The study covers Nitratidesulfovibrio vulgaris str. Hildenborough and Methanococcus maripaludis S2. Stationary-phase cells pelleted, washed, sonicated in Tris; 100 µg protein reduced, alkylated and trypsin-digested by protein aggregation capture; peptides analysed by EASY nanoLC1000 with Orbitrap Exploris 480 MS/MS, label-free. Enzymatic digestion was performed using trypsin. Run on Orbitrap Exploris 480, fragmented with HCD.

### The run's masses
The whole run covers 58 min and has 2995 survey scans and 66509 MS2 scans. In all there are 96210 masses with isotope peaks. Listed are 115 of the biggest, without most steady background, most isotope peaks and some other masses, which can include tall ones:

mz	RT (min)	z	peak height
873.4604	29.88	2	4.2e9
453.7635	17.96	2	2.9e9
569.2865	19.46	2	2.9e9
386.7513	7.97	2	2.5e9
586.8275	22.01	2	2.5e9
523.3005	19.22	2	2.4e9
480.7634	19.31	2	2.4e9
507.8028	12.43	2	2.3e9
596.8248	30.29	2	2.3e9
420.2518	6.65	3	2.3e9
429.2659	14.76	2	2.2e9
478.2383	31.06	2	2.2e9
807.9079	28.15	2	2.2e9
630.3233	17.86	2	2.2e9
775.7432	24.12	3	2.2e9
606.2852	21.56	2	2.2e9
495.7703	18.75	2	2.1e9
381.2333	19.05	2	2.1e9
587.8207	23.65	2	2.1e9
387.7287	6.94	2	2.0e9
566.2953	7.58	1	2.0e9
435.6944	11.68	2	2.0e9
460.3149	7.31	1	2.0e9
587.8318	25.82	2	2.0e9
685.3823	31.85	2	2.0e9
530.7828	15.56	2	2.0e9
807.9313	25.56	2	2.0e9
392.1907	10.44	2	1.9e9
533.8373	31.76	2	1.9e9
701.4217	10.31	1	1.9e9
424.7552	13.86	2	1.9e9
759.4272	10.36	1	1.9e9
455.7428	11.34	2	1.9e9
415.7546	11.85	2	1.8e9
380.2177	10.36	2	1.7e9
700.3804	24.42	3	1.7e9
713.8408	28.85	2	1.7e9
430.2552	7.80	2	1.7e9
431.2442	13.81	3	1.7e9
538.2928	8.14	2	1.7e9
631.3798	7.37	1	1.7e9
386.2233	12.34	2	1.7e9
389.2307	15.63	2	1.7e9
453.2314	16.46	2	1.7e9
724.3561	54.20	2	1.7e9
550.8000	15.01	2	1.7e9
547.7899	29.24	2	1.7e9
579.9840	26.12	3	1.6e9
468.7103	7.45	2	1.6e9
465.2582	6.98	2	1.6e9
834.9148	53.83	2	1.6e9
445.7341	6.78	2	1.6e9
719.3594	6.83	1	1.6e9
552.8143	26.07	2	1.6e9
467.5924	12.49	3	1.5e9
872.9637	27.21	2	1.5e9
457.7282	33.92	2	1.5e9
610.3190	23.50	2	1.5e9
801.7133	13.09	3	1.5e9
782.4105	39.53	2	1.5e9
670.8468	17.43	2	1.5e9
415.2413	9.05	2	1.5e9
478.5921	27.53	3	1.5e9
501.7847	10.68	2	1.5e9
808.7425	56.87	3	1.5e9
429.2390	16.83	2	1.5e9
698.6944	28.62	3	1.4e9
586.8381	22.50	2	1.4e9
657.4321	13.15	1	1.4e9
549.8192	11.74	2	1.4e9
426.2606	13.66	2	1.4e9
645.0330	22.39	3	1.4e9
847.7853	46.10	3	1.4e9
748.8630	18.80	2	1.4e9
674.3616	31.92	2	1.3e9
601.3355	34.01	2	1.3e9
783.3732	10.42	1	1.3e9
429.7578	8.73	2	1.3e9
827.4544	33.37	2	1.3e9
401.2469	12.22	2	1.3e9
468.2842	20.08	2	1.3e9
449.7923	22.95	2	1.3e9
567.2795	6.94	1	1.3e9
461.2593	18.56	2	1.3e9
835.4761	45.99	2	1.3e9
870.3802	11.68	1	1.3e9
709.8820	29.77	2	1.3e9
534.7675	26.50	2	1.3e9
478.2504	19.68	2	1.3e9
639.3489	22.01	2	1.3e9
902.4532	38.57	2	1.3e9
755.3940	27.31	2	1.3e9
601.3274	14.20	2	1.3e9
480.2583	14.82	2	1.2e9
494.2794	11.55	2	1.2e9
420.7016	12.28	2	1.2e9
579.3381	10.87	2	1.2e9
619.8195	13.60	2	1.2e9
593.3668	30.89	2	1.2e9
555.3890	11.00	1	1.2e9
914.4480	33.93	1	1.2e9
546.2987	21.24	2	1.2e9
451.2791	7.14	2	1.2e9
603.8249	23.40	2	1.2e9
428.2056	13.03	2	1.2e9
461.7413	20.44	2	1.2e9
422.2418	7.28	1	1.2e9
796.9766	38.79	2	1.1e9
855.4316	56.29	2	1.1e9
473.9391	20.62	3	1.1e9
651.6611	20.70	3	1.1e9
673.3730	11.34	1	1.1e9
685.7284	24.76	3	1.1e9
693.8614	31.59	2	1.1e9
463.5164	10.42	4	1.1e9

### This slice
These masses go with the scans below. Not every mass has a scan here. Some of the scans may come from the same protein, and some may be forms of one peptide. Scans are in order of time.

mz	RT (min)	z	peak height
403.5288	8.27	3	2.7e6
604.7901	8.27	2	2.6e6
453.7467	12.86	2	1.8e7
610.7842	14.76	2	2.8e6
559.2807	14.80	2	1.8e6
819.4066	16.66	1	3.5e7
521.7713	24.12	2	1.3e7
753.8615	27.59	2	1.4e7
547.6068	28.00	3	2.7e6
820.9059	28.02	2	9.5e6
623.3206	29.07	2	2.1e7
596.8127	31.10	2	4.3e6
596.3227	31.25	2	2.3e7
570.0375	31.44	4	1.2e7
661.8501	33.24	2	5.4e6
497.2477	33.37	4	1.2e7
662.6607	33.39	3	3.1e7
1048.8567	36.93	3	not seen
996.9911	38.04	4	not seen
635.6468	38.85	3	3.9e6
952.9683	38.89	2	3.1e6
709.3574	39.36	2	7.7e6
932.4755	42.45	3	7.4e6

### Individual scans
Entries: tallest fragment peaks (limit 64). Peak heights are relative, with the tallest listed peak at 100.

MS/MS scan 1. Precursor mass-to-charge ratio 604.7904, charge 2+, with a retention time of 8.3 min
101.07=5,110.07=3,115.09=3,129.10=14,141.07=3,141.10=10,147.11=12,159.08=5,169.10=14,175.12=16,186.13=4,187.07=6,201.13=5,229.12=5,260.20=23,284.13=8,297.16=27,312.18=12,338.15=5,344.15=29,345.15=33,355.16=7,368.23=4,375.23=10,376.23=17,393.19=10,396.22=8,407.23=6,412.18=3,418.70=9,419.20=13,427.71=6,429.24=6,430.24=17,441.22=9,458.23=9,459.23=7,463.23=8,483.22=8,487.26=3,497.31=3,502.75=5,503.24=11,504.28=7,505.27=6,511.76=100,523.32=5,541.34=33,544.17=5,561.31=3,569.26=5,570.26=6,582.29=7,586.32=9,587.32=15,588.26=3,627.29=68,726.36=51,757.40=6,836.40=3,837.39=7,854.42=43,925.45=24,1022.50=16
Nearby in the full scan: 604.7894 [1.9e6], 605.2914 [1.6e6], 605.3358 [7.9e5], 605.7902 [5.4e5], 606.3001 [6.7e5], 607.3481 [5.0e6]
Fragment assignments: 101.07 (imm. Q); 110.07 (imm. H); 141.10 (internal PA-CO); 159.08 (a2+); 169.10 (internal PA); 175.12 (y1+); 187.07 (b2+); 284.13 (b3+); 297.16 (internal PAQ); 312.18 (y2+); 355.16 (b4+); 396.22 (internal PAQV); 412.18 (internal DPAQ); 418.70 (y7-H2O++); 419.20 (y7-NH3++); 427.71 (y7++); 441.22 (y3+); 463.23 (y8++); 483.22 (b5+); 502.75 (y9-H2O++); 503.24 (y9-NH3++); 511.76 (y9++); 569.26 (y10++); 570.26 (y4+); 582.29 (b6+); 627.29 (y5+); 726.36 (y6+); 836.40 (y7-H2O+); 837.39 (y7-NH3+); 854.42 (y7+); 925.45 (y8+); 1022.50 (y9+)
Proposed sequence: ADPAQVGEEHR
Match confidence: very high
Source protein: Exodeoxyribonuclease III (xth, Q726D2, Nitratidesulfovibrio vulgaris)

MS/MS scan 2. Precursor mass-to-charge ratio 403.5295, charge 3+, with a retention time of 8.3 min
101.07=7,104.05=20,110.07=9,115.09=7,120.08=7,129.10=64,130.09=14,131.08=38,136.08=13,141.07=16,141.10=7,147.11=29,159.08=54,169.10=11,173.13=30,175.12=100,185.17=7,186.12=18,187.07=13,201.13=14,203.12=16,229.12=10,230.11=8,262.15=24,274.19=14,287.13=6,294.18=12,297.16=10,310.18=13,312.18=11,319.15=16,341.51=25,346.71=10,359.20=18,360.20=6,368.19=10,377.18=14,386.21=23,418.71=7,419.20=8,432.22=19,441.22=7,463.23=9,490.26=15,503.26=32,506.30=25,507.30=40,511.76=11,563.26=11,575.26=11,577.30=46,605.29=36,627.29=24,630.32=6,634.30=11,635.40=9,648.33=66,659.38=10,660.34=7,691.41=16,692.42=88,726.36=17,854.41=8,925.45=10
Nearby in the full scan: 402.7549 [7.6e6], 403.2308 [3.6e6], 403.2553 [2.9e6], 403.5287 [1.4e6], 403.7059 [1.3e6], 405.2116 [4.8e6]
The same neutral mass as scan 1, in a different charge state and at about the same time. Shared peaks include that scan's y2+, y3+, y5+, y6+, y7+, y8+, y8++ and y9++.
Fragment assignments: 101.07 (imm. Q); 110.07 (imm. H); 159.08 (a2+); 175.12 (y1+); 187.07 (b2+); 297.16 (internal PAQ); 312.18 (y2+); 341.51 (y9+++); 418.71 (y7-H2O++); 419.20 (y7-NH3++); 441.22 (y3+); 463.23 (y8++); 511.76 (y9++); 627.29 (y5+); 726.36 (y6+); 854.41 (y7+); 925.45 (y8+)
Proposed sequence: ADPAQVGEEHR
Match confidence: very high
Source protein: Exodeoxyribonuclease III (xth, Q726D2, Nitratidesulfovibrio vulgaris)

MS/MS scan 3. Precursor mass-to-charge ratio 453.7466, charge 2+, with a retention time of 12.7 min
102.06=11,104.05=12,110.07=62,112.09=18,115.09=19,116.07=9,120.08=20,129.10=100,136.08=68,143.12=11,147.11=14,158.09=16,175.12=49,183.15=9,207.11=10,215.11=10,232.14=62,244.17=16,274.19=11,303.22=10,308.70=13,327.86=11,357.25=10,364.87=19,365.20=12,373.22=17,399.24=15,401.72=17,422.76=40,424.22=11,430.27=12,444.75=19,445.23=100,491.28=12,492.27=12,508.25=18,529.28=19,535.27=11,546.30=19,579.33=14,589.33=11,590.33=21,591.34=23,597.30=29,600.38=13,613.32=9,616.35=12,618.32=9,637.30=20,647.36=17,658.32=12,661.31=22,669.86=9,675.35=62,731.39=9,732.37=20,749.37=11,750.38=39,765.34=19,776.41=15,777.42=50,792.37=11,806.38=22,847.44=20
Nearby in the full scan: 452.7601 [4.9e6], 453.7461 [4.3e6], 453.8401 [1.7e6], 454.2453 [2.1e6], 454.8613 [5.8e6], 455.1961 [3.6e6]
Fragment assignments: 102.06 (imm. E); 112.09 (imm. R-NH3); 120.08 (imm. F); 158.09 (y1-NH3+); 175.12 (y1+); 215.11 (y2-NH3+); 232.14 (y2+); 399.24 (b3+); 445.23 (parent-NH3++); 508.25 (y4+); 529.28 (b4-NH3+); 546.30 (b4+); 637.30 (y5+); 658.32 (b5-NH3+); 675.35 (b5+); 732.37 (b6+); 750.38 (y6+)
Proposed sequence: RIEFEGR
Match confidence: very high
Source protein: GAF domain/sensory box/EAL domain protein (DVU_3068, Q726N8, Nitratidesulfovibrio vulgaris)

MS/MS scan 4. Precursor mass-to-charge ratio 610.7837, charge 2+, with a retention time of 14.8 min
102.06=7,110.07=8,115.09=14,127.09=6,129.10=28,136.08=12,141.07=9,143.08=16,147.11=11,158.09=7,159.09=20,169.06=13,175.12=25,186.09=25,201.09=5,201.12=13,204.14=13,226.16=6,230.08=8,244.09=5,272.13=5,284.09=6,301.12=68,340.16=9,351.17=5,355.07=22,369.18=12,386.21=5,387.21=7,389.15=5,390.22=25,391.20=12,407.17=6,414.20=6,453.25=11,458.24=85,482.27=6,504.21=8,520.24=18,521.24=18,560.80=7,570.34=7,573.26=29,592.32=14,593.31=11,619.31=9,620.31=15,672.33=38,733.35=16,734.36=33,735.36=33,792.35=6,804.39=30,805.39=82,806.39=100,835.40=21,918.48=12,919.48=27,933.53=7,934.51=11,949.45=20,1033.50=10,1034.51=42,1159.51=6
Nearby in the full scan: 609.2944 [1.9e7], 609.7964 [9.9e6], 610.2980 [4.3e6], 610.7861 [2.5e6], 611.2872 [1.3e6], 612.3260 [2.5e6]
Fragment assignments: 102.06 (imm. E); 115.09 (a2+); 136.08 (imm. Y); 143.08 (b2+); 158.09 (y1-NH3+); 175.12 (y1+); 272.13 (b3+); 458.24 (y4+); 573.26 (y5+); 672.33 (y6+); 835.40 (y7+); 949.45 (y8+)
Proposed sequence: AAENYVDPADR
Match confidence: very high
Source protein: GAF domain/sensory box/EAL domain protein (DVU_3068, Q726N8, Nitratidesulfovibrio vulgaris)
Likely co-fragmented peptide: ANDIANVESER [z=2] - 186.09 (b2+); 301.12 (b3+); 391.20 (y3+); 414.20 (b4+); 520.24 (y4+); 619.31 (y5+); 733.35 (y6+); 804.39 (y7+)

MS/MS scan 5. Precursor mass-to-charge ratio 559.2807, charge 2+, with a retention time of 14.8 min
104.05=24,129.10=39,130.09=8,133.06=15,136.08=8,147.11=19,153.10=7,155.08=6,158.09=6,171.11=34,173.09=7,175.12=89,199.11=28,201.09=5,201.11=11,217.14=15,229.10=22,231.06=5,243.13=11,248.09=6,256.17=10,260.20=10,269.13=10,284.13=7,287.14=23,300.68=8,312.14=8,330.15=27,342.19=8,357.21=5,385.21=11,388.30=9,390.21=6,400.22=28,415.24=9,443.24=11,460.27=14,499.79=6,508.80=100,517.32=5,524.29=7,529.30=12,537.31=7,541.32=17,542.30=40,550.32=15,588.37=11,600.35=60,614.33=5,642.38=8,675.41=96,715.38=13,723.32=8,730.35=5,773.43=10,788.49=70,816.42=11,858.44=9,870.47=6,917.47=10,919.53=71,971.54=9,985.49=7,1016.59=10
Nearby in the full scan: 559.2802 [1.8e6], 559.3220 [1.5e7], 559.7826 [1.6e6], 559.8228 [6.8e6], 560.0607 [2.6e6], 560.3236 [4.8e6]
Fragment assignments: 158.09 (y1-NH3+); 173.09 (a2+); 175.12 (y1+); 201.09 (b2+); 284.13 (b3-H2O+); 300.68 (y6++); 390.21 (y4+); 600.35 (y6+); 715.38 (y7+); 816.42 (y8+); 917.47 (y9+)
Proposed sequence: EATTDPLTGGR
Match confidence: very high
Source protein: GAF domain/sensory box/EAL domain protein (DVU_3068, Q726N8, Nitratidesulfovibrio vulgaris)
Likely co-fragmented peptide: TPMISAEKIK [z=2] - 147.11 (y1+); 199.11 (b2+); 260.20 (y2+); 330.15 (b3+); 388.30 (y3+); 588.37 (y5+); 675.41 (y6+); 730.35 (b7+); 788.49 (y7+); 858.44 (b8+); 919.53 (y8+); 1016.59 (y9+)

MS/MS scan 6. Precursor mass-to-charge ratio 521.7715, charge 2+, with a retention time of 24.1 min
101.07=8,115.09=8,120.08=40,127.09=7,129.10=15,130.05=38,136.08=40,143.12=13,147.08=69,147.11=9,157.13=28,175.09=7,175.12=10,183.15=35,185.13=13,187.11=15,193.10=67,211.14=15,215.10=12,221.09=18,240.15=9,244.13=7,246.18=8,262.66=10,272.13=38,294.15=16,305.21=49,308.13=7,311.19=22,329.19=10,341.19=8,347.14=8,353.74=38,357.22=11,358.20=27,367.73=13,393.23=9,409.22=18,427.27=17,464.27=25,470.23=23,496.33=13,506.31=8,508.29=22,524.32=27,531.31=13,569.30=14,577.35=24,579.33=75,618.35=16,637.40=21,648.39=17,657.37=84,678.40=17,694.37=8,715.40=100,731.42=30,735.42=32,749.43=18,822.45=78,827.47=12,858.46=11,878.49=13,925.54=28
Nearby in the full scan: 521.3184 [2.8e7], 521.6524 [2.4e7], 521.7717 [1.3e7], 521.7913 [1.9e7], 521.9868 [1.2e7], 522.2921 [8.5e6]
Fragment assignments: 120.08 (imm. F); 136.08 (imm. Y); 175.12 (y1+); 193.10 (a2+); 221.09 (b2+); 244.13 (internal SGV); 308.13 (b3+); 347.14 (b4-H2O+); 409.22 (y3+); 508.29 (y4+); 579.33 (y5+); 678.40 (y6+); 735.42 (y7+); 822.45 (y8+)
Proposed sequence: GYSGVAVFSR
Match confidence: very high
Source protein: Exodeoxyribonuclease III (xth, Q726D2, Nitratidesulfovibrio vulgaris)
Likely co-fragmented peptide: IGKQPIPIPSGVEVK [z=3] - 147.11 (y1+); 246.18 (y2+); 427.27 (b4+); 524.32 (b5+); 531.31 (y5+); 618.35 (y6+); 637.40 (b6+); 715.40 (y7+); 925.54 (y9+)

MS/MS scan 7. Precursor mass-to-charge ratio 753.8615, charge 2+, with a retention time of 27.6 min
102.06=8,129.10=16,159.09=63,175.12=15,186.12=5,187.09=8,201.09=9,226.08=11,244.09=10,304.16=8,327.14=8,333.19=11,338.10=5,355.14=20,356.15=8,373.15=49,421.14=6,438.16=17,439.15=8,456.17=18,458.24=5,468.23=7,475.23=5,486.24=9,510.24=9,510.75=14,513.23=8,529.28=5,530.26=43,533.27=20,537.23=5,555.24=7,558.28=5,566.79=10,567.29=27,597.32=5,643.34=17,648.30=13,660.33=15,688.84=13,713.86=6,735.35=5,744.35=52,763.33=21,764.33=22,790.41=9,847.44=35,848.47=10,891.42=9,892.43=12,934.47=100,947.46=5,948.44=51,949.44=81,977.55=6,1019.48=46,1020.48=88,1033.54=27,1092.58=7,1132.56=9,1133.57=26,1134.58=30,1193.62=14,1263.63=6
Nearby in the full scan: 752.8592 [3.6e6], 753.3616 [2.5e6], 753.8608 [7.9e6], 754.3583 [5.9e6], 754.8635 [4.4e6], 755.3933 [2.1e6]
Fragment assignments: 102.06 (a1+); 175.12 (y1+); 226.08 (b2-H2O+); 244.09 (b2+); 304.16 (y2+); 356.15 (internal PEE); 456.17 (b4-H2O+); 513.23 (y4-NH3+); 530.26 (y4+); 555.24 (b5-H2O+); 643.34 (y5+); 790.41 (y6+); 847.44 (y7+); 934.47 (y8+); 1033.54 (y9+); 1134.58 (y10+); 1263.63 (y11+)
Proposed sequence: ENETVSGFLPEER
Match confidence: very high
Source protein: Exodeoxyribonuclease III (xth, Q726D2, Nitratidesulfovibrio vulgaris)

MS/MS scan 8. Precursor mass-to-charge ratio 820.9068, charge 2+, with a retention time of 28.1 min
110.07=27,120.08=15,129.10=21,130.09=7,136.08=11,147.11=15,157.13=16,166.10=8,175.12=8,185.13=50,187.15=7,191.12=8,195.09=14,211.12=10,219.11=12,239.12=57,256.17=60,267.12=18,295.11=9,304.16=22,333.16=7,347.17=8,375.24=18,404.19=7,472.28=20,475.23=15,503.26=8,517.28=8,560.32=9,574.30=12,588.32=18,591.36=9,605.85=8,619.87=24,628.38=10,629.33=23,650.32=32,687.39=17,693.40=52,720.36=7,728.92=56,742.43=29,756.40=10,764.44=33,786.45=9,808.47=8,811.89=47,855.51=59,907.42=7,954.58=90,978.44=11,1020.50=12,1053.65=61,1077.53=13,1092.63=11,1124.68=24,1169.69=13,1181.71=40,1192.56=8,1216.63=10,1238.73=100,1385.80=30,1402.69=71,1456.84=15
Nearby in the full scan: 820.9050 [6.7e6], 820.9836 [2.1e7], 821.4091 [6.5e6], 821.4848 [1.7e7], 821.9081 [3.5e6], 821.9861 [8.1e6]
Fragment assignments: 110.07 (imm. H); 136.08 (imm. Y); 175.12 (y1+); 211.12 (a2+); 239.12 (b2+); 304.16 (y2+); 629.33 (y5+); 811.89 (parent-H2O++); 907.42 (y7+); 1077.53 (y9+); 1192.56 (y10+); 1402.69 (y12+)
Proposed sequence: HTPLDVAYDLPDER
Match confidence: very high
Source protein: Exodeoxyribonuclease III (xth, Q726D2, Nitratidesulfovibrio vulgaris)
Likely co-fragmented peptide: IAAFGGAVVLNRPLDK [z=2] - 147.11 (y1+); 185.13 (b2+); 256.17 (b3+); 472.28 (y4+); 517.28 (b6+); 588.32 (b7+); 628.38 (y5+); 687.39 (b8+); 742.43 (y6+); 786.45 (b9+); 855.51 (y7+); 954.58 (y8+); 1053.65 (y9+); 1124.68 (y10+); 1169.69 (b12+); 1181.71 (y11+); 1238.73 (y12+); 1385.80 (y13+); 1456.84 (y14+)

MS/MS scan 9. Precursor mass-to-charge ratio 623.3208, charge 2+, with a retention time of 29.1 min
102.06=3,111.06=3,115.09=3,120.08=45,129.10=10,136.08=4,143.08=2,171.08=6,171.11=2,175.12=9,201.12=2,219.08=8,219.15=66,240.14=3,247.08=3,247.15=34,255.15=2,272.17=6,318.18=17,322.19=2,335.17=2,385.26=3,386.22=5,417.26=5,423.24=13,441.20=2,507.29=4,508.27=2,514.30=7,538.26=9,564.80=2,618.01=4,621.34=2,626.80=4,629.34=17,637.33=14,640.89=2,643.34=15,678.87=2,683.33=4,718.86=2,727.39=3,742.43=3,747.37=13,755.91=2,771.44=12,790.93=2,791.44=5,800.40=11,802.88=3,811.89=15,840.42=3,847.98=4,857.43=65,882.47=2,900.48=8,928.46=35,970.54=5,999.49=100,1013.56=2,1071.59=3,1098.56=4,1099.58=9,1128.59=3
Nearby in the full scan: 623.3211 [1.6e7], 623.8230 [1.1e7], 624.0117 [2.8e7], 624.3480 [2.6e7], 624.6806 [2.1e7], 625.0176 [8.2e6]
Fragment assignments: 115.09 (internal AA-CO); 120.08 (imm. F); 136.08 (imm. Y); 143.08 (internal AA); 171.11 (internal VA); 175.12 (y1+); 219.15 (a2+); 247.15 (b2+); 318.18 (b3+); 322.19 (y2+); 423.24 (y3+); 538.26 (y4+); 637.33 (y5+); 800.40 (y6+); 928.46 (y8+); 999.49 (y9+); 1098.56 (y10+)
Proposed sequence: FVAAGYVDTFR
Match confidence: very high
Source protein: Exodeoxyribonuclease III (xth, Q726D2, Nitratidesulfovibrio vulgaris)
Likely co-fragmented peptide: RFLPDIDLEKEEIPR [z=3] - 272.17 (y2+); 385.26 (y3+); 417.26 (b3+); 514.30 (y4+); 629.34 (b5+); 643.34 (y5+); 742.43 (b6+); 771.44 (y6+); 900.48 (y7+); 970.54 (b8+); 1013.56 (y8+); 1099.58 (b9+); 1128.59 (y9+)

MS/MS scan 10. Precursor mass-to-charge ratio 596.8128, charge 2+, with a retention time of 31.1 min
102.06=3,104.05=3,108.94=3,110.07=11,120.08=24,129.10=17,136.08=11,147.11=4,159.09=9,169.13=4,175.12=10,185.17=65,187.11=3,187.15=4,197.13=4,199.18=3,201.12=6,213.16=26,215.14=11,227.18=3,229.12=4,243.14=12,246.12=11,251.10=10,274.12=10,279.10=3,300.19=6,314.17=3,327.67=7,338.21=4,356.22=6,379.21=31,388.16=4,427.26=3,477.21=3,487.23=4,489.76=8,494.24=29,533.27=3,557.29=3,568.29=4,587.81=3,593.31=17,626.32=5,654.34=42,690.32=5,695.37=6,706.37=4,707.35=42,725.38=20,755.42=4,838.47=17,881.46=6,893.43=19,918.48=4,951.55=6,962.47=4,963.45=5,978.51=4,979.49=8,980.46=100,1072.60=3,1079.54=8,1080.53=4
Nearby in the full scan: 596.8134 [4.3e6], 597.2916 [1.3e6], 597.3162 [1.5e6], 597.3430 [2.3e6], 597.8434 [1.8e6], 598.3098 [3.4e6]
Fragment assignments: 120.08 (imm. F); 159.09 (imm. W); 175.12 (y1+); 185.17 (a2+); 187.11 (internal VS); 213.16 (b2+); 246.12 (internal SW-CO); 274.12 (internal SW); 300.19 (b3+); 379.21 (y3+); 388.16 (internal SWN); 477.21 (y4-NH3+); 487.23 (internal VSWN); 494.24 (y4+); 593.31 (y5+); 690.32 (y6-NH3+); 707.35 (y6+); 893.43 (y7+); 980.46 (y8+); 1079.54 (y9+)
Proposed sequence: LVSWNVN(deam)GFR
Match confidence: very high
Source protein: Exodeoxyribonuclease III (xth, Q726D2, Nitratidesulfovibrio vulgaris)

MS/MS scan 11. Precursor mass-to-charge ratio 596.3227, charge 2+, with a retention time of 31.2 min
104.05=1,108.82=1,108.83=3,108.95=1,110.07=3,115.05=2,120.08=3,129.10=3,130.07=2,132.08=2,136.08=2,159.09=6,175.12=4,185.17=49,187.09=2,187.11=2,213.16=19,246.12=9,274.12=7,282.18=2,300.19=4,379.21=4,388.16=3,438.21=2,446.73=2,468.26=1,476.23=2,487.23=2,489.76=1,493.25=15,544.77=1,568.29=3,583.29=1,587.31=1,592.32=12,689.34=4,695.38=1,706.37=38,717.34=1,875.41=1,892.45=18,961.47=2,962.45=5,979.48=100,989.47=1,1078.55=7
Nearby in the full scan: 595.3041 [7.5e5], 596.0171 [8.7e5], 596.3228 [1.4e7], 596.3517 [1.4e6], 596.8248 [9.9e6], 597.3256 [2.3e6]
Compared with scan 10, the neutral mass is about 0.98 Da lighter. Recurring here: that scan's b2+, b3+, y1+ and y3+. Shifted by that mass: that scan's y4+ to 493.25, y5+ to 592.32, y6+ to 706.37, y7+ to 892.45, y8+ to 979.48.
Fragment assignments: 120.08 (imm. F); 159.09 (imm. W); 175.12 (y1+); 185.17 (a2+); 187.11 (internal VS); 213.16 (b2+); 246.12 (internal SW-CO); 274.12 (internal SW); 282.18 (b3-H2O+); 300.19 (b3+); 379.21 (y3+); 388.16 (internal SWN); 438.21 (y7-NH3++); 446.73 (y7++); 468.26 (b4-H2O+); 476.23 (y4-NH3+); 487.23 (internal VSWN); 493.25 (y4+); 583.29 (b5-NH3+); 587.31 (parent-H2O++); 592.32 (y5+); 689.34 (y6-NH3+); 706.37 (y6+); 875.41 (y7-NH3+); 892.45 (y7+); 961.47 (y8-H2O+); 962.45 (y8-NH3+); 979.48 (y8+); 1078.55 (y9+)
Proposed sequence: LVSWNVNGFR
Match confidence: very high
Source protein: Exodeoxyribonuclease III (xth, Q726D2, Nitratidesulfovibrio vulgaris)

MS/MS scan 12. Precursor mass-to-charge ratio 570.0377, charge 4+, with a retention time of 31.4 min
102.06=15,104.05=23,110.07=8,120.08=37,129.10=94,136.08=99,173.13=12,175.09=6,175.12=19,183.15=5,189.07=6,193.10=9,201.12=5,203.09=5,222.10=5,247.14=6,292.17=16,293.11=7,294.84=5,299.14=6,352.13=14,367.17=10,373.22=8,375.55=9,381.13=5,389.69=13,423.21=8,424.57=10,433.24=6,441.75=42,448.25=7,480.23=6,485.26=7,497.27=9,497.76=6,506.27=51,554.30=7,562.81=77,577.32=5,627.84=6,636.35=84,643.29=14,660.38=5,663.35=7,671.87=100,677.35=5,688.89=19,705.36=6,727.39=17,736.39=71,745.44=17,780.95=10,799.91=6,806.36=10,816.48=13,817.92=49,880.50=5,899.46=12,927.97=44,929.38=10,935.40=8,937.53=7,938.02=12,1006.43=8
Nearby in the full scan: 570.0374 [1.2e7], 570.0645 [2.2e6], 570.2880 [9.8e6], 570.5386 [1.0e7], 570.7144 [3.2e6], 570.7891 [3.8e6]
Fragment assignments: 102.06 (imm. E); 104.05 (imm. M); 110.07 (imm. H); 120.08 (imm. F); 136.08 (imm. Y); 175.12 (y1+); 189.07 (internal MG); 292.17 (b2+); 293.11 (internal YE); 294.84 (y7+++); 352.13 (internal MGY); 373.22 (y6++); 375.55 (y9+++); 423.21 (b3+); 424.57 (y10+++); 433.24 (y7-NH3++); 441.75 (y7++); 448.25 (y11+++); 480.23 (b4+); 497.27 (y8-H2O++); 497.76 (y8-NH3++); 506.27 (y8++); 554.30 (y9-NH3++); 562.81 (y9++); 627.84 (y10-NH3++); 636.35 (y10++); 643.29 (b5+); 663.35 (y11-NH3++); 671.87 (y11++); 705.36 (y17+++); 727.39 (y12-H2O++); 736.39 (y12++); 745.44 (y6+); 806.36 (b6+); 817.92 (y13++); 899.46 (y14++); 927.97 (y15++); 935.40 (b7+); 1006.43 (b8+)
Proposed sequence: YKMGYYEAFLEHAETLRR
Match confidence: very high
Source protein: Exodeoxyribonuclease III (xth, Q726D2, Nitratidesulfovibrio vulgaris)

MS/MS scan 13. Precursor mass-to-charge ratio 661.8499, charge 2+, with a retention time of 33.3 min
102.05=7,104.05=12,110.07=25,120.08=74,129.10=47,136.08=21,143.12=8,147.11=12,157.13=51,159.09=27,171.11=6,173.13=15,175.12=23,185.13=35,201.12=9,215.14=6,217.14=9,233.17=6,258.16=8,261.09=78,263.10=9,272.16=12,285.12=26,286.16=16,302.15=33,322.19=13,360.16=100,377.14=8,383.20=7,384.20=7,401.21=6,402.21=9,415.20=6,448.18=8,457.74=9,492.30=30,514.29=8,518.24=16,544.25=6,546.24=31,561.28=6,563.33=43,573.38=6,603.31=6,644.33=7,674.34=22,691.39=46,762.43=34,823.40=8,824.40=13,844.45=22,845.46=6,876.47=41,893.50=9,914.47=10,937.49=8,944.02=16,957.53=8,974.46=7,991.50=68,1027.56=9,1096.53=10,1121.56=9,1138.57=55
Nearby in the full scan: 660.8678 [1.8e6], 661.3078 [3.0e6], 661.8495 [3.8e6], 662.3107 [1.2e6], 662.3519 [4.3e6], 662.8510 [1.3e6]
Fragment assignments: 120.08 (imm. F); 143.12 (internal GI-CO); 157.13 (a2+); 171.11 (internal GI); 175.12 (y1+); 185.13 (b2+); 263.10 (internal FD); 322.19 (y2+); 492.30 (y4+); 561.28 (y10-NH3++); 563.33 (y5+); 691.39 (y6+); 762.43 (y7+); 876.47 (y8+); 991.50 (y9+); 1138.57 (y10+)
Proposed sequence: ALFDNAQAGIFR
Match confidence: very high
Source protein: GAF domain/sensory box/EAL domain protein (DVU_3068, Q726N8, Nitratidesulfovibrio vulgaris)

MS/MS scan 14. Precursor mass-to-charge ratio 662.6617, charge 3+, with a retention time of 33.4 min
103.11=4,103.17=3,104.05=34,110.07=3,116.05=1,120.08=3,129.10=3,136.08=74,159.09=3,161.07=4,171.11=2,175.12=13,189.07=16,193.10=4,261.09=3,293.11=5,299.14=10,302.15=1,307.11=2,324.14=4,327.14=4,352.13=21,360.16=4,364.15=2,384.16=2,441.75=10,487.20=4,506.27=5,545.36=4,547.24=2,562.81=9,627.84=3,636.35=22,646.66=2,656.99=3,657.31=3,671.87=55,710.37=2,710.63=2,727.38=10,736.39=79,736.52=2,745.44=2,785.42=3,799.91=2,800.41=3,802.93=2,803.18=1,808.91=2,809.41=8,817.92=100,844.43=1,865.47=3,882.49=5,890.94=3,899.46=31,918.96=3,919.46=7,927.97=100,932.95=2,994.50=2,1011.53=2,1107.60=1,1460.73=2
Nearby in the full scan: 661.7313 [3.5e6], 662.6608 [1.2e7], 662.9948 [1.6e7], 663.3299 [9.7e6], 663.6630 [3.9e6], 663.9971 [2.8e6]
Compared with scan 12, the neutral mass is about 291.16 Da lighter. Recurring here: that scan's y8++, y9++, y10++, y11++, y12++, y13++, y14++ and y15++. Shifted by that mass: scan 12's b4+ to 189.07 (b2+ here), b5+ to 352.13 (b3+ here).
Fragment assignments: 104.05 (imm. M); 110.07 (imm. H); 120.08 (imm. F); 136.08 (imm. Y); 161.07 (a2+); 175.12 (y1+); 189.07 (b2+); 293.11 (internal YE); 299.14 (internal YY-CO); 324.14 (a3+); 327.14 (internal YY); 352.13 (b3+); 364.15 (internal YEA); 384.16 (internal GYY); 441.75 (y7++); 506.27 (y8++); 545.36 (y4+); 562.81 (y9++); 627.84 (y10-NH3++); 636.35 (y10++); 656.99 (parent-NH3+++); 671.87 (y11++); 727.38 (y12-H2O++); 736.39 (y12++); 808.91 (y13-H2O++); 809.41 (y13-NH3++); 817.92 (y13++); 865.47 (y7-NH3+); 882.49 (y7+); 890.94 (y14-NH3++); 899.46 (y14++); 918.96 (y15-H2O++); 919.46 (y15-NH3++); 927.97 (y15++); 994.50 (y8-NH3+); 1011.53 (y8+); 1107.60 (y9-NH3+)
Proposed sequence: MGYYEAFLEHAETLRR
Match confidence: very high
Source protein: Exodeoxyribonuclease III (xth, Q726D2, Nitratidesulfovibrio vulgaris)

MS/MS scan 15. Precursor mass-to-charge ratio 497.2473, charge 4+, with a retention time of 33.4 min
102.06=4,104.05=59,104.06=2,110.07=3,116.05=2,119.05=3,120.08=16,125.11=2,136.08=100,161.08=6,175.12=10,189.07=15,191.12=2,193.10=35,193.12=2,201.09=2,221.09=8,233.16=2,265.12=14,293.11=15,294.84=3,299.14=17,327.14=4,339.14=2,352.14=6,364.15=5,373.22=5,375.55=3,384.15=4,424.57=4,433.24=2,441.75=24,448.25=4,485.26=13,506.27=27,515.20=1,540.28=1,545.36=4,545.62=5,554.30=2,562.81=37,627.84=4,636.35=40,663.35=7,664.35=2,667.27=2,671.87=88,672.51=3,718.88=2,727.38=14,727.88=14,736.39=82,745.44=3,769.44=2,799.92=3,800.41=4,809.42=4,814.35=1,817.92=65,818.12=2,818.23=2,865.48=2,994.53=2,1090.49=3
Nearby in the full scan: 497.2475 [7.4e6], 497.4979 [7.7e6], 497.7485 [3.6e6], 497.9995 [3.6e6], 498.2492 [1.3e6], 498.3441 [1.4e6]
The same neutral mass as scan 14, at another charge and at about the same time. The peaks in common include scan 14's y4+, y7++, y8++, y9++, y10++, y11++, y12++ and y13++.
Fragment assignments: 102.06 (imm. E); 104.05 (imm. M); 110.07 (imm. H); 120.08 (imm. F); 136.08 (imm. Y); 161.08 (a2+); 175.12 (y1+); 189.07 (b2+); 193.10 (internal GY-CO); 201.09 (internal EA); 221.09 (internal GY); 265.12 (internal YE-CO); 293.11 (internal YE); 294.84 (y7+++); 299.14 (internal YY-CO); 327.14 (internal YY); 352.14 (b3+); 364.15 (internal YEA); 373.22 (y6++); 375.55 (y9+++); 384.15 (internal GYY); 424.57 (y10+++); 433.24 (y7-NH3++); 441.75 (y7++); 448.25 (y11+++); 506.27 (y8++); 515.20 (b4+); 545.36 (y4+); 545.62 (y13+++); 554.30 (y9-NH3++); 562.81 (y9++); 627.84 (y10-NH3++); 636.35 (y10++); 663.35 (y11-NH3++); 671.87 (y11++); 727.38 (y12-H2O++); 727.88 (y12-NH3++); 736.39 (y12++); 745.44 (y6+); 809.42 (y13-NH3++); 817.92 (y13++); 865.48 (y7-NH3+)
Proposed sequence: MGYYEAFLEHAETLRR
Match confidence: very high
Source protein: Exodeoxyribonuclease III (xth, Q726D2, Nitratidesulfovibrio vulgaris)

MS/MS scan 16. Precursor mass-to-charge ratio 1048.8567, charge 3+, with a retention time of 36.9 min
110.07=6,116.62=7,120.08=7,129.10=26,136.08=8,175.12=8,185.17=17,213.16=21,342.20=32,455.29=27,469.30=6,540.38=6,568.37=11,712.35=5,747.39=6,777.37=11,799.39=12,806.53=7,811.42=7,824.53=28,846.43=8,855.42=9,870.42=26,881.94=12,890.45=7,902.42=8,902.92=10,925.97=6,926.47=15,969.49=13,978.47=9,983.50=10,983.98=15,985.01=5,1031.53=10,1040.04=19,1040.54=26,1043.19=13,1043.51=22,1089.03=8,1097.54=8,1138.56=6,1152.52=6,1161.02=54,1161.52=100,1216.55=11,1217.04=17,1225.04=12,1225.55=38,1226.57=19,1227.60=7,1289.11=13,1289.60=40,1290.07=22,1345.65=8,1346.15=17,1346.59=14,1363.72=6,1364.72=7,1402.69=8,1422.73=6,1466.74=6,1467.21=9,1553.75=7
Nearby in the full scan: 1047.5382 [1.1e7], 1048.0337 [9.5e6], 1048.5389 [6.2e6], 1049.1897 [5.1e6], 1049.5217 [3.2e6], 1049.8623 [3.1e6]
Fragment assignments: nothing assigned
Proposed sequence: no confident match

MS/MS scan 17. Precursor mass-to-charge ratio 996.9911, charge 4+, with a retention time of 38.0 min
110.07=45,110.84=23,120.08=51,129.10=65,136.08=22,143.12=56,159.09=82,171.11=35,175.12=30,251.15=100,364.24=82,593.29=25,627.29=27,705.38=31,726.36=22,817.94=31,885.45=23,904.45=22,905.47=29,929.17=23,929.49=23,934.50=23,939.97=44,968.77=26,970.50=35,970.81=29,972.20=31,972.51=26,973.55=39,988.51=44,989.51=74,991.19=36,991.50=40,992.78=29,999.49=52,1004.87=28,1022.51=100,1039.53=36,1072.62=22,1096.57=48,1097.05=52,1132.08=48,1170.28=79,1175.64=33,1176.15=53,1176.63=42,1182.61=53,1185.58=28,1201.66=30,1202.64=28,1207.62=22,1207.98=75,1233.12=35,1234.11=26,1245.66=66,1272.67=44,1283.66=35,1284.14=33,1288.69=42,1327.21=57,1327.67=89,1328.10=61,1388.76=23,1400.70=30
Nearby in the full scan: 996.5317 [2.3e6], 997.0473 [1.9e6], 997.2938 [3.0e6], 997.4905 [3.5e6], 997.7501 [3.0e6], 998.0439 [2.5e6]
Against scan 2, the neutral mass is about 2776.37 Da heavier. Recurring here: scan 2's y1+, y5+ and y6+.
Fragment assignments: 110.07 (imm. H); 120.08 (imm. F); 143.12 (a2+); 159.09 (imm. W); 171.11 (b2+); 175.12 (y1+); 593.29 (b10++); 627.29 (y5+); 726.36 (y6+); 885.45 (b8+); 904.45 (y16++); 939.97 (y17++); 989.51 (y18++); 999.49 (b9+); 1022.51 (y9+); 1096.57 (y20++); 1132.08 (y21++); 1182.61 (y22++); 1185.58 (b10+); 1233.12 (y23++); 1400.70 (y26++)
Proposed sequence: AVSSKPEWNWFSTTTADVVALQETKADPAQVGEEHR
Match confidence: high
Source protein: Exodeoxyribonuclease III (xth, Q726D2, Nitratidesulfovibrio vulgaris)
Likely co-fragmented peptide: LHILGEMGKVLEAPRAELSAYAPQHAEVFVNPDIIR [z=4] - 251.15 (b2+); 364.24 (b3+); 973.55 (y8+); 1072.62 (y9+); 1201.66 (y10+)

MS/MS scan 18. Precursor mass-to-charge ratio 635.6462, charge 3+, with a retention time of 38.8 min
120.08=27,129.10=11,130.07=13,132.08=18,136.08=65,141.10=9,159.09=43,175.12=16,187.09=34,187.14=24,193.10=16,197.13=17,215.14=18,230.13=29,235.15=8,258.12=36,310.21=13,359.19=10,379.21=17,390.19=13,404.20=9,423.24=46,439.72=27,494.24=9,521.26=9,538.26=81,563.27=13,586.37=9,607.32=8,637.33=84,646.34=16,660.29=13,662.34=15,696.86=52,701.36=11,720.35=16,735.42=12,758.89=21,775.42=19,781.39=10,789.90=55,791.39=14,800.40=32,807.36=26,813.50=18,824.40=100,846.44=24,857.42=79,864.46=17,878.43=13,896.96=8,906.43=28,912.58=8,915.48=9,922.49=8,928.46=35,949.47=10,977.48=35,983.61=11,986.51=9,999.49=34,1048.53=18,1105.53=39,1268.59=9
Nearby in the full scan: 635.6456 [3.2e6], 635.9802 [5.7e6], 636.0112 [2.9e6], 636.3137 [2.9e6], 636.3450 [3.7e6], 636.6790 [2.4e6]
Relative to scan 9, this peptide measures about 659.29 Da heavier. Recurring here: scan 9's y1+, y3+, y4+, y5+, y6+, y8+ and y9+. Moved by the same mass: scan 9's b2+ to 906.43 (b7+ here), b3+ to 977.48 (b8+ here).
Fragment assignments: 120.08 (imm. F); 136.08 (imm. Y); 159.09 (imm. W); 175.12 (y1+); 230.13 (a2+); 258.12 (b2+); 423.24 (y3+); 538.26 (y4+); 637.33 (y5+); 701.36 (y12++); 758.89 (y13++); 800.40 (y6+); 807.36 (b6+); 824.40 (y14++); 857.42 (y7+); 906.43 (b7+); 928.46 (y8+); 949.47 (a8+); 977.48 (b8+); 999.49 (y9+); 1105.53 (b10+); 1268.59 (b11+)
Proposed sequence: AWMDRFVAAGYVDTFR
Match confidence: very high
Source protein: Exodeoxyribonuclease III (xth, Q726D2, Nitratidesulfovibrio vulgaris)

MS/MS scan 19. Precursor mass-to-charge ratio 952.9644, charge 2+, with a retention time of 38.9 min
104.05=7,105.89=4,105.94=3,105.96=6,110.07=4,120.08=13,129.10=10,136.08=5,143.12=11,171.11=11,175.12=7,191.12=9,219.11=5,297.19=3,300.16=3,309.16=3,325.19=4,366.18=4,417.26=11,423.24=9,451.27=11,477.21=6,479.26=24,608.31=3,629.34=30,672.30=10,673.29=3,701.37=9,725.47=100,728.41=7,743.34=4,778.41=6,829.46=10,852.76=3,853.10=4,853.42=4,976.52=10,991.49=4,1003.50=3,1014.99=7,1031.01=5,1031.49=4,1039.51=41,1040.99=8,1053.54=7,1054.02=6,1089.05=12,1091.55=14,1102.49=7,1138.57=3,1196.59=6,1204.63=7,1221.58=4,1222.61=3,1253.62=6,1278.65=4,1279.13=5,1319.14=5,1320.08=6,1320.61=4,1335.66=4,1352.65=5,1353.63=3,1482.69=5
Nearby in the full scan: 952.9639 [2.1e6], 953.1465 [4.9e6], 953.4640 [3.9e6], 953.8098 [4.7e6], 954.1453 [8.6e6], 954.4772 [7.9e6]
The same neutral mass as scan 18, at another charge and at about the same time. Recurring here: scan 18's y1+, y3+ and y12++.
Fragment assignments: 104.05 (imm. M); 120.08 (imm. F); 136.08 (imm. Y); 175.12 (y1+); 423.24 (y3+); 701.37 (y12++); 1031.49 (b9-NH3+); 1482.69 (b13+)
Proposed sequence: AWMDRFVAAGYVDTFR
Match confidence: low
Source protein: Exodeoxyribonuclease III (xth, Q726D2, Nitratidesulfovibrio vulgaris), if the peptide is right
Likely co-fragmented peptide: AVEPGPGGLPPFTNDAMIDFTVPDNRK [z=3] - 171.11 (b2+); 300.16 (b3+); 417.26 (y3+); 629.34 (y5+); 728.41 (y6+); 778.41 (b9+); 829.46 (y7+); 976.52 (y8+); 1091.55 (y9+); 1204.63 (y10+); 1335.66 (y11+)

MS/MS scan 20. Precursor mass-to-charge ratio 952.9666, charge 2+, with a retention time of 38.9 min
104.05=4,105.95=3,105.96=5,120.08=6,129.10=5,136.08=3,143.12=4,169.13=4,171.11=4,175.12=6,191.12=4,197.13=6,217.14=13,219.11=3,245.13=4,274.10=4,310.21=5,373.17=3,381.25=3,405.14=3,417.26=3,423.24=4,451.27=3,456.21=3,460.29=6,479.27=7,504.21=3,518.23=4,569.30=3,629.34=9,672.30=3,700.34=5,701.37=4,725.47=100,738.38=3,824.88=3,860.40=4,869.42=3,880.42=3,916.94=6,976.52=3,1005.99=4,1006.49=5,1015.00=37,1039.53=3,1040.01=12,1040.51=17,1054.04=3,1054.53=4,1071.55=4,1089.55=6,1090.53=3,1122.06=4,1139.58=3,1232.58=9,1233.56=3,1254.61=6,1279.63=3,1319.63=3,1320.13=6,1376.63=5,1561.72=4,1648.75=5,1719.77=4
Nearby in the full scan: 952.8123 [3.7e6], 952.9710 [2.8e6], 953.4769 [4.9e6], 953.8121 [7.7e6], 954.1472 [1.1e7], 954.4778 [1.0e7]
The same neutral mass as scan 18, in a different charge state and at about the same time. Recurring here: scan 18's y1+, y3+ and y12++.
Fragment assignments: 104.05 (imm. M); 120.08 (imm. F); 136.08 (imm. Y); 175.12 (y1+); 423.24 (y3+); 456.21 (y8-NH3++); 701.37 (y12++)
Proposed sequence: AWMDRFVAAGYVDTFR
Match confidence: low
Source protein: Exodeoxyribonuclease III (xth, Q726D2, Nitratidesulfovibrio vulgaris), if the peptide is right

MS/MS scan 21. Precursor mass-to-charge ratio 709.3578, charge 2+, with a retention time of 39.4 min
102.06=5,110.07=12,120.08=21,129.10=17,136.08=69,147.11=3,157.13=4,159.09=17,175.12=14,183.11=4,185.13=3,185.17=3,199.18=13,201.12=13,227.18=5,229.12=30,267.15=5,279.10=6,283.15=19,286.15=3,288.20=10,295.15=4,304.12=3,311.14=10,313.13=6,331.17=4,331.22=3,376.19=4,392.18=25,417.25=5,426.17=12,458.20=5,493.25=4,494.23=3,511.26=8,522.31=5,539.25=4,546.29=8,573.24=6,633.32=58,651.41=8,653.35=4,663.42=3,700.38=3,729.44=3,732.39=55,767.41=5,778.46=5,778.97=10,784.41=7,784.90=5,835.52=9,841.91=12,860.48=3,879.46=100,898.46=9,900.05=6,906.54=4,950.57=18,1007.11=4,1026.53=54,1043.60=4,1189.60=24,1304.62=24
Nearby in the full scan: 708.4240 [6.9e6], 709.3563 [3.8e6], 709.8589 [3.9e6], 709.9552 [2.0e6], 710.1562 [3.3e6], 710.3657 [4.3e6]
Fragment assignments: 102.06 (imm. E); 120.08 (imm. F); 136.08 (imm. Y); 175.12 (y1+); 201.12 (a2+); 229.12 (b2+); 267.15 (internal FF-CO); 279.10 (internal DY); 283.15 (internal YF-CO); 288.20 (y2+); 295.15 (internal FF); 311.14 (internal YF); 392.18 (b3+); 417.25 (y3+); 426.17 (internal DYF); 511.26 (a4+); 539.25 (b4+); 546.29 (y4+); 573.24 (internal DYFF); 633.32 (y5+); 732.39 (y6+); 879.46 (y7+); 1026.53 (y8+); 1189.60 (y9+); 1304.62 (y10+)
Proposed sequence: IDYFFVSEELR
Match confidence: very high
Source protein: Exodeoxyribonuclease III (xth, Q726D2, Nitratidesulfovibrio vulgaris)

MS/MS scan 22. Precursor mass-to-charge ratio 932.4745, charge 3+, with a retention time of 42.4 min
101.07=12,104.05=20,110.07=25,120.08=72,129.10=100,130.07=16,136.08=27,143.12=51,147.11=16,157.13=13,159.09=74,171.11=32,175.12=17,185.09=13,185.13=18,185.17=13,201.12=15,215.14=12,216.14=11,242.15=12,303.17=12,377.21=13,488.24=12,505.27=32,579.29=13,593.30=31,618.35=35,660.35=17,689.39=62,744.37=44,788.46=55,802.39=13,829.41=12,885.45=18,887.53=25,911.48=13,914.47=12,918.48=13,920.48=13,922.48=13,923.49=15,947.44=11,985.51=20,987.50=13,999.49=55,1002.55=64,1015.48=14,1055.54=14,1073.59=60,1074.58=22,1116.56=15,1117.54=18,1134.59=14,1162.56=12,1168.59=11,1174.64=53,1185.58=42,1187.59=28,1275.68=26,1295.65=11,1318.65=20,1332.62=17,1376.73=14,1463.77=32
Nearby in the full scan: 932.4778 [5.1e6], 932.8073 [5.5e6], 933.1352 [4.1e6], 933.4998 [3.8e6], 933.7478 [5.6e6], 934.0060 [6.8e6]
Compared with scan 17, the neutral mass is about 1189.53 Da lighter. The peaks in common include scan 17's b2+, b8+, b9+, b10+ and b10++.
Fragment assignments: 101.07 (imm. Q); 120.08 (imm. F); 129.10 (y1-H2O+); 143.12 (a2+); 147.11 (y1+); 157.13 (internal AL-CO); 159.09 (imm. W); 171.11 (b2+); 185.13 (internal AL); 216.14 (internal SK); 242.15 (internal LQ); 303.17 (internal SSK); 377.21 (y3+); 488.24 (y4-NH3+); 505.27 (y4+); 593.30 (b10++); 618.35 (y5+); 689.39 (y6+); 788.46 (y7+); 802.39 (b14-H2O++); 885.45 (b8+); 887.53 (y8+); 985.51 (y9-NH3+); 999.49 (b9+); 1002.55 (y9+); 1073.59 (y10+); 1174.64 (y11+); 1185.58 (b10+); 1275.68 (y12+); 1332.62 (b11+); 1376.73 (y13+); 1463.77 (y14+)
Proposed sequence: AVSSKPEWNWFSTTTADVVALQETK
Match confidence: very high
Source protein: Exodeoxyribonuclease III (xth, Q726D2, Nitratidesulfovibrio vulgaris)

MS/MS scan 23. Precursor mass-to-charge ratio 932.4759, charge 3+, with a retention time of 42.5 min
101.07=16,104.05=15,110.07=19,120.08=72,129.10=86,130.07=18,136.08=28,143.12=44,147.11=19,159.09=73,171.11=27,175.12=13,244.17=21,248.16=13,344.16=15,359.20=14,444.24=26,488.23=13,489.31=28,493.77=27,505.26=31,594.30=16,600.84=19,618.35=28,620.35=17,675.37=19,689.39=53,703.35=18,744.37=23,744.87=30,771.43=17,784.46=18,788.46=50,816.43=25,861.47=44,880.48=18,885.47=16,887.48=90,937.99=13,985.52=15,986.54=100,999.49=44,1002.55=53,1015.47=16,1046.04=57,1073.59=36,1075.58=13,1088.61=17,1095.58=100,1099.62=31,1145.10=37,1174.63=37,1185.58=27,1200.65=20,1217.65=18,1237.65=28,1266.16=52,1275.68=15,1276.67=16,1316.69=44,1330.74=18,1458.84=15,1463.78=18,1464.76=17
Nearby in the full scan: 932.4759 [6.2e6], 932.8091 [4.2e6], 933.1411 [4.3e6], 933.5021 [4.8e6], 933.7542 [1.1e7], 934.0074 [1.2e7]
Same precursor as scan 22 and at about the same time. Recurring here: that scan's y4+, y5+, y6+, y7+, y9+, y10+, y11+ and y12+.
Fragment assignments: 101.07 (imm. Q); 120.08 (imm. F); 129.10 (y1-H2O+); 143.12 (a2+); 147.11 (y1+); 159.09 (imm. W); 171.11 (b2+); 248.16 (y2+); 488.23 (y4-NH3+); 505.26 (y4+); 618.35 (y5+); 689.39 (y6+); 771.43 (y7-NH3+); 788.46 (y7+); 985.52 (y9-NH3+); 999.49 (b9+); 1002.55 (y9+); 1073.59 (y10+); 1174.63 (y11+); 1185.58 (b10+); 1275.68 (y12+)
Proposed sequence: AVSSKPEWNWFSTTTADVVALQETK
Match confidence: very high
Source protein: Exodeoxyribonuclease III (xth, Q726D2, Nitratidesulfovibrio vulgaris)

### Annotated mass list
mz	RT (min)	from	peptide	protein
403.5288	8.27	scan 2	ADPAQVGEEHR	xth
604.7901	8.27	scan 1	ADPAQVGEEHR	xth
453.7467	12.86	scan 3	RIEFEGR	GAF domain/sensory box/EAL domain protein (Q726N8)
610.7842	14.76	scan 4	AAENYVDPADR	GAF domain/sensory box/EAL domain protein (Q726N8)
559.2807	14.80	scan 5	EATTDPLTGGR	GAF domain/sensory box/EAL domain protein (Q726N8)
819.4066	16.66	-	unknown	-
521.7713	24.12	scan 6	GYSGVAVFSR	xth
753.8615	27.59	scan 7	ENETVSGFLPEER	xth
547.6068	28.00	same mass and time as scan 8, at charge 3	HTPLDVAYDLPDER	xth
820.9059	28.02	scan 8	HTPLDVAYDLPDER	xth
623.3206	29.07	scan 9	FVAAGYVDTFR	xth
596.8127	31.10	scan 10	LVSWNVN(deam)GFR	xth
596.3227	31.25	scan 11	LVSWNVNGFR	xth
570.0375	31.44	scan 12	YKMGYYEAFLEHAETLRR	xth
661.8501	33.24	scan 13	ALFDNAQAGIFR	GAF domain/sensory box/EAL domain protein (Q726N8)
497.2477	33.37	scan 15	MGYYEAFLEHAETLRR	xth
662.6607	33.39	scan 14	MGYYEAFLEHAETLRR	xth
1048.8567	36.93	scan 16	unknown	-
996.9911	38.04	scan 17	AVSSKPEWNWFSTTTADVVALQETKADPAQVGEEHR	xth
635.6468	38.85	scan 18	AWMDRFVAAGYVDTFR	xth
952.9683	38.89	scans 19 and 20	AWMDRFVAAGYVDTFR (uncertain)	xth, if the peptide is right
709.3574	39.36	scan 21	IDYFFVSEELR	xth
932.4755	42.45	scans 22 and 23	AVSSKPEWNWFSTTTADVVALQETK	xth

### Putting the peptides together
- Scans 1, 2, 6, 7, 8, 9, 10, 11, 12, 14, 15, 17, 18, 21, 22 and 23: 12 peptides of Exodeoxyribonuclease III (xth, Q726D2, Nitratidesulfovibrio vulgaris). These scans cover residues 5-50, 67-90, 124-141, 165-193 and 221-231 of its 257 residues. Scans 19 and 20 may belong here too.
- Scans 3, 4, 5 and 13: 4 peptides of GAF domain/sensory box/EAL domain protein (DVU_3068, Q726N8, Nitratidesulfovibrio vulgaris). These scans cover residues 410-421, 454-464, 618-624 and 647-657 of its 827 residues.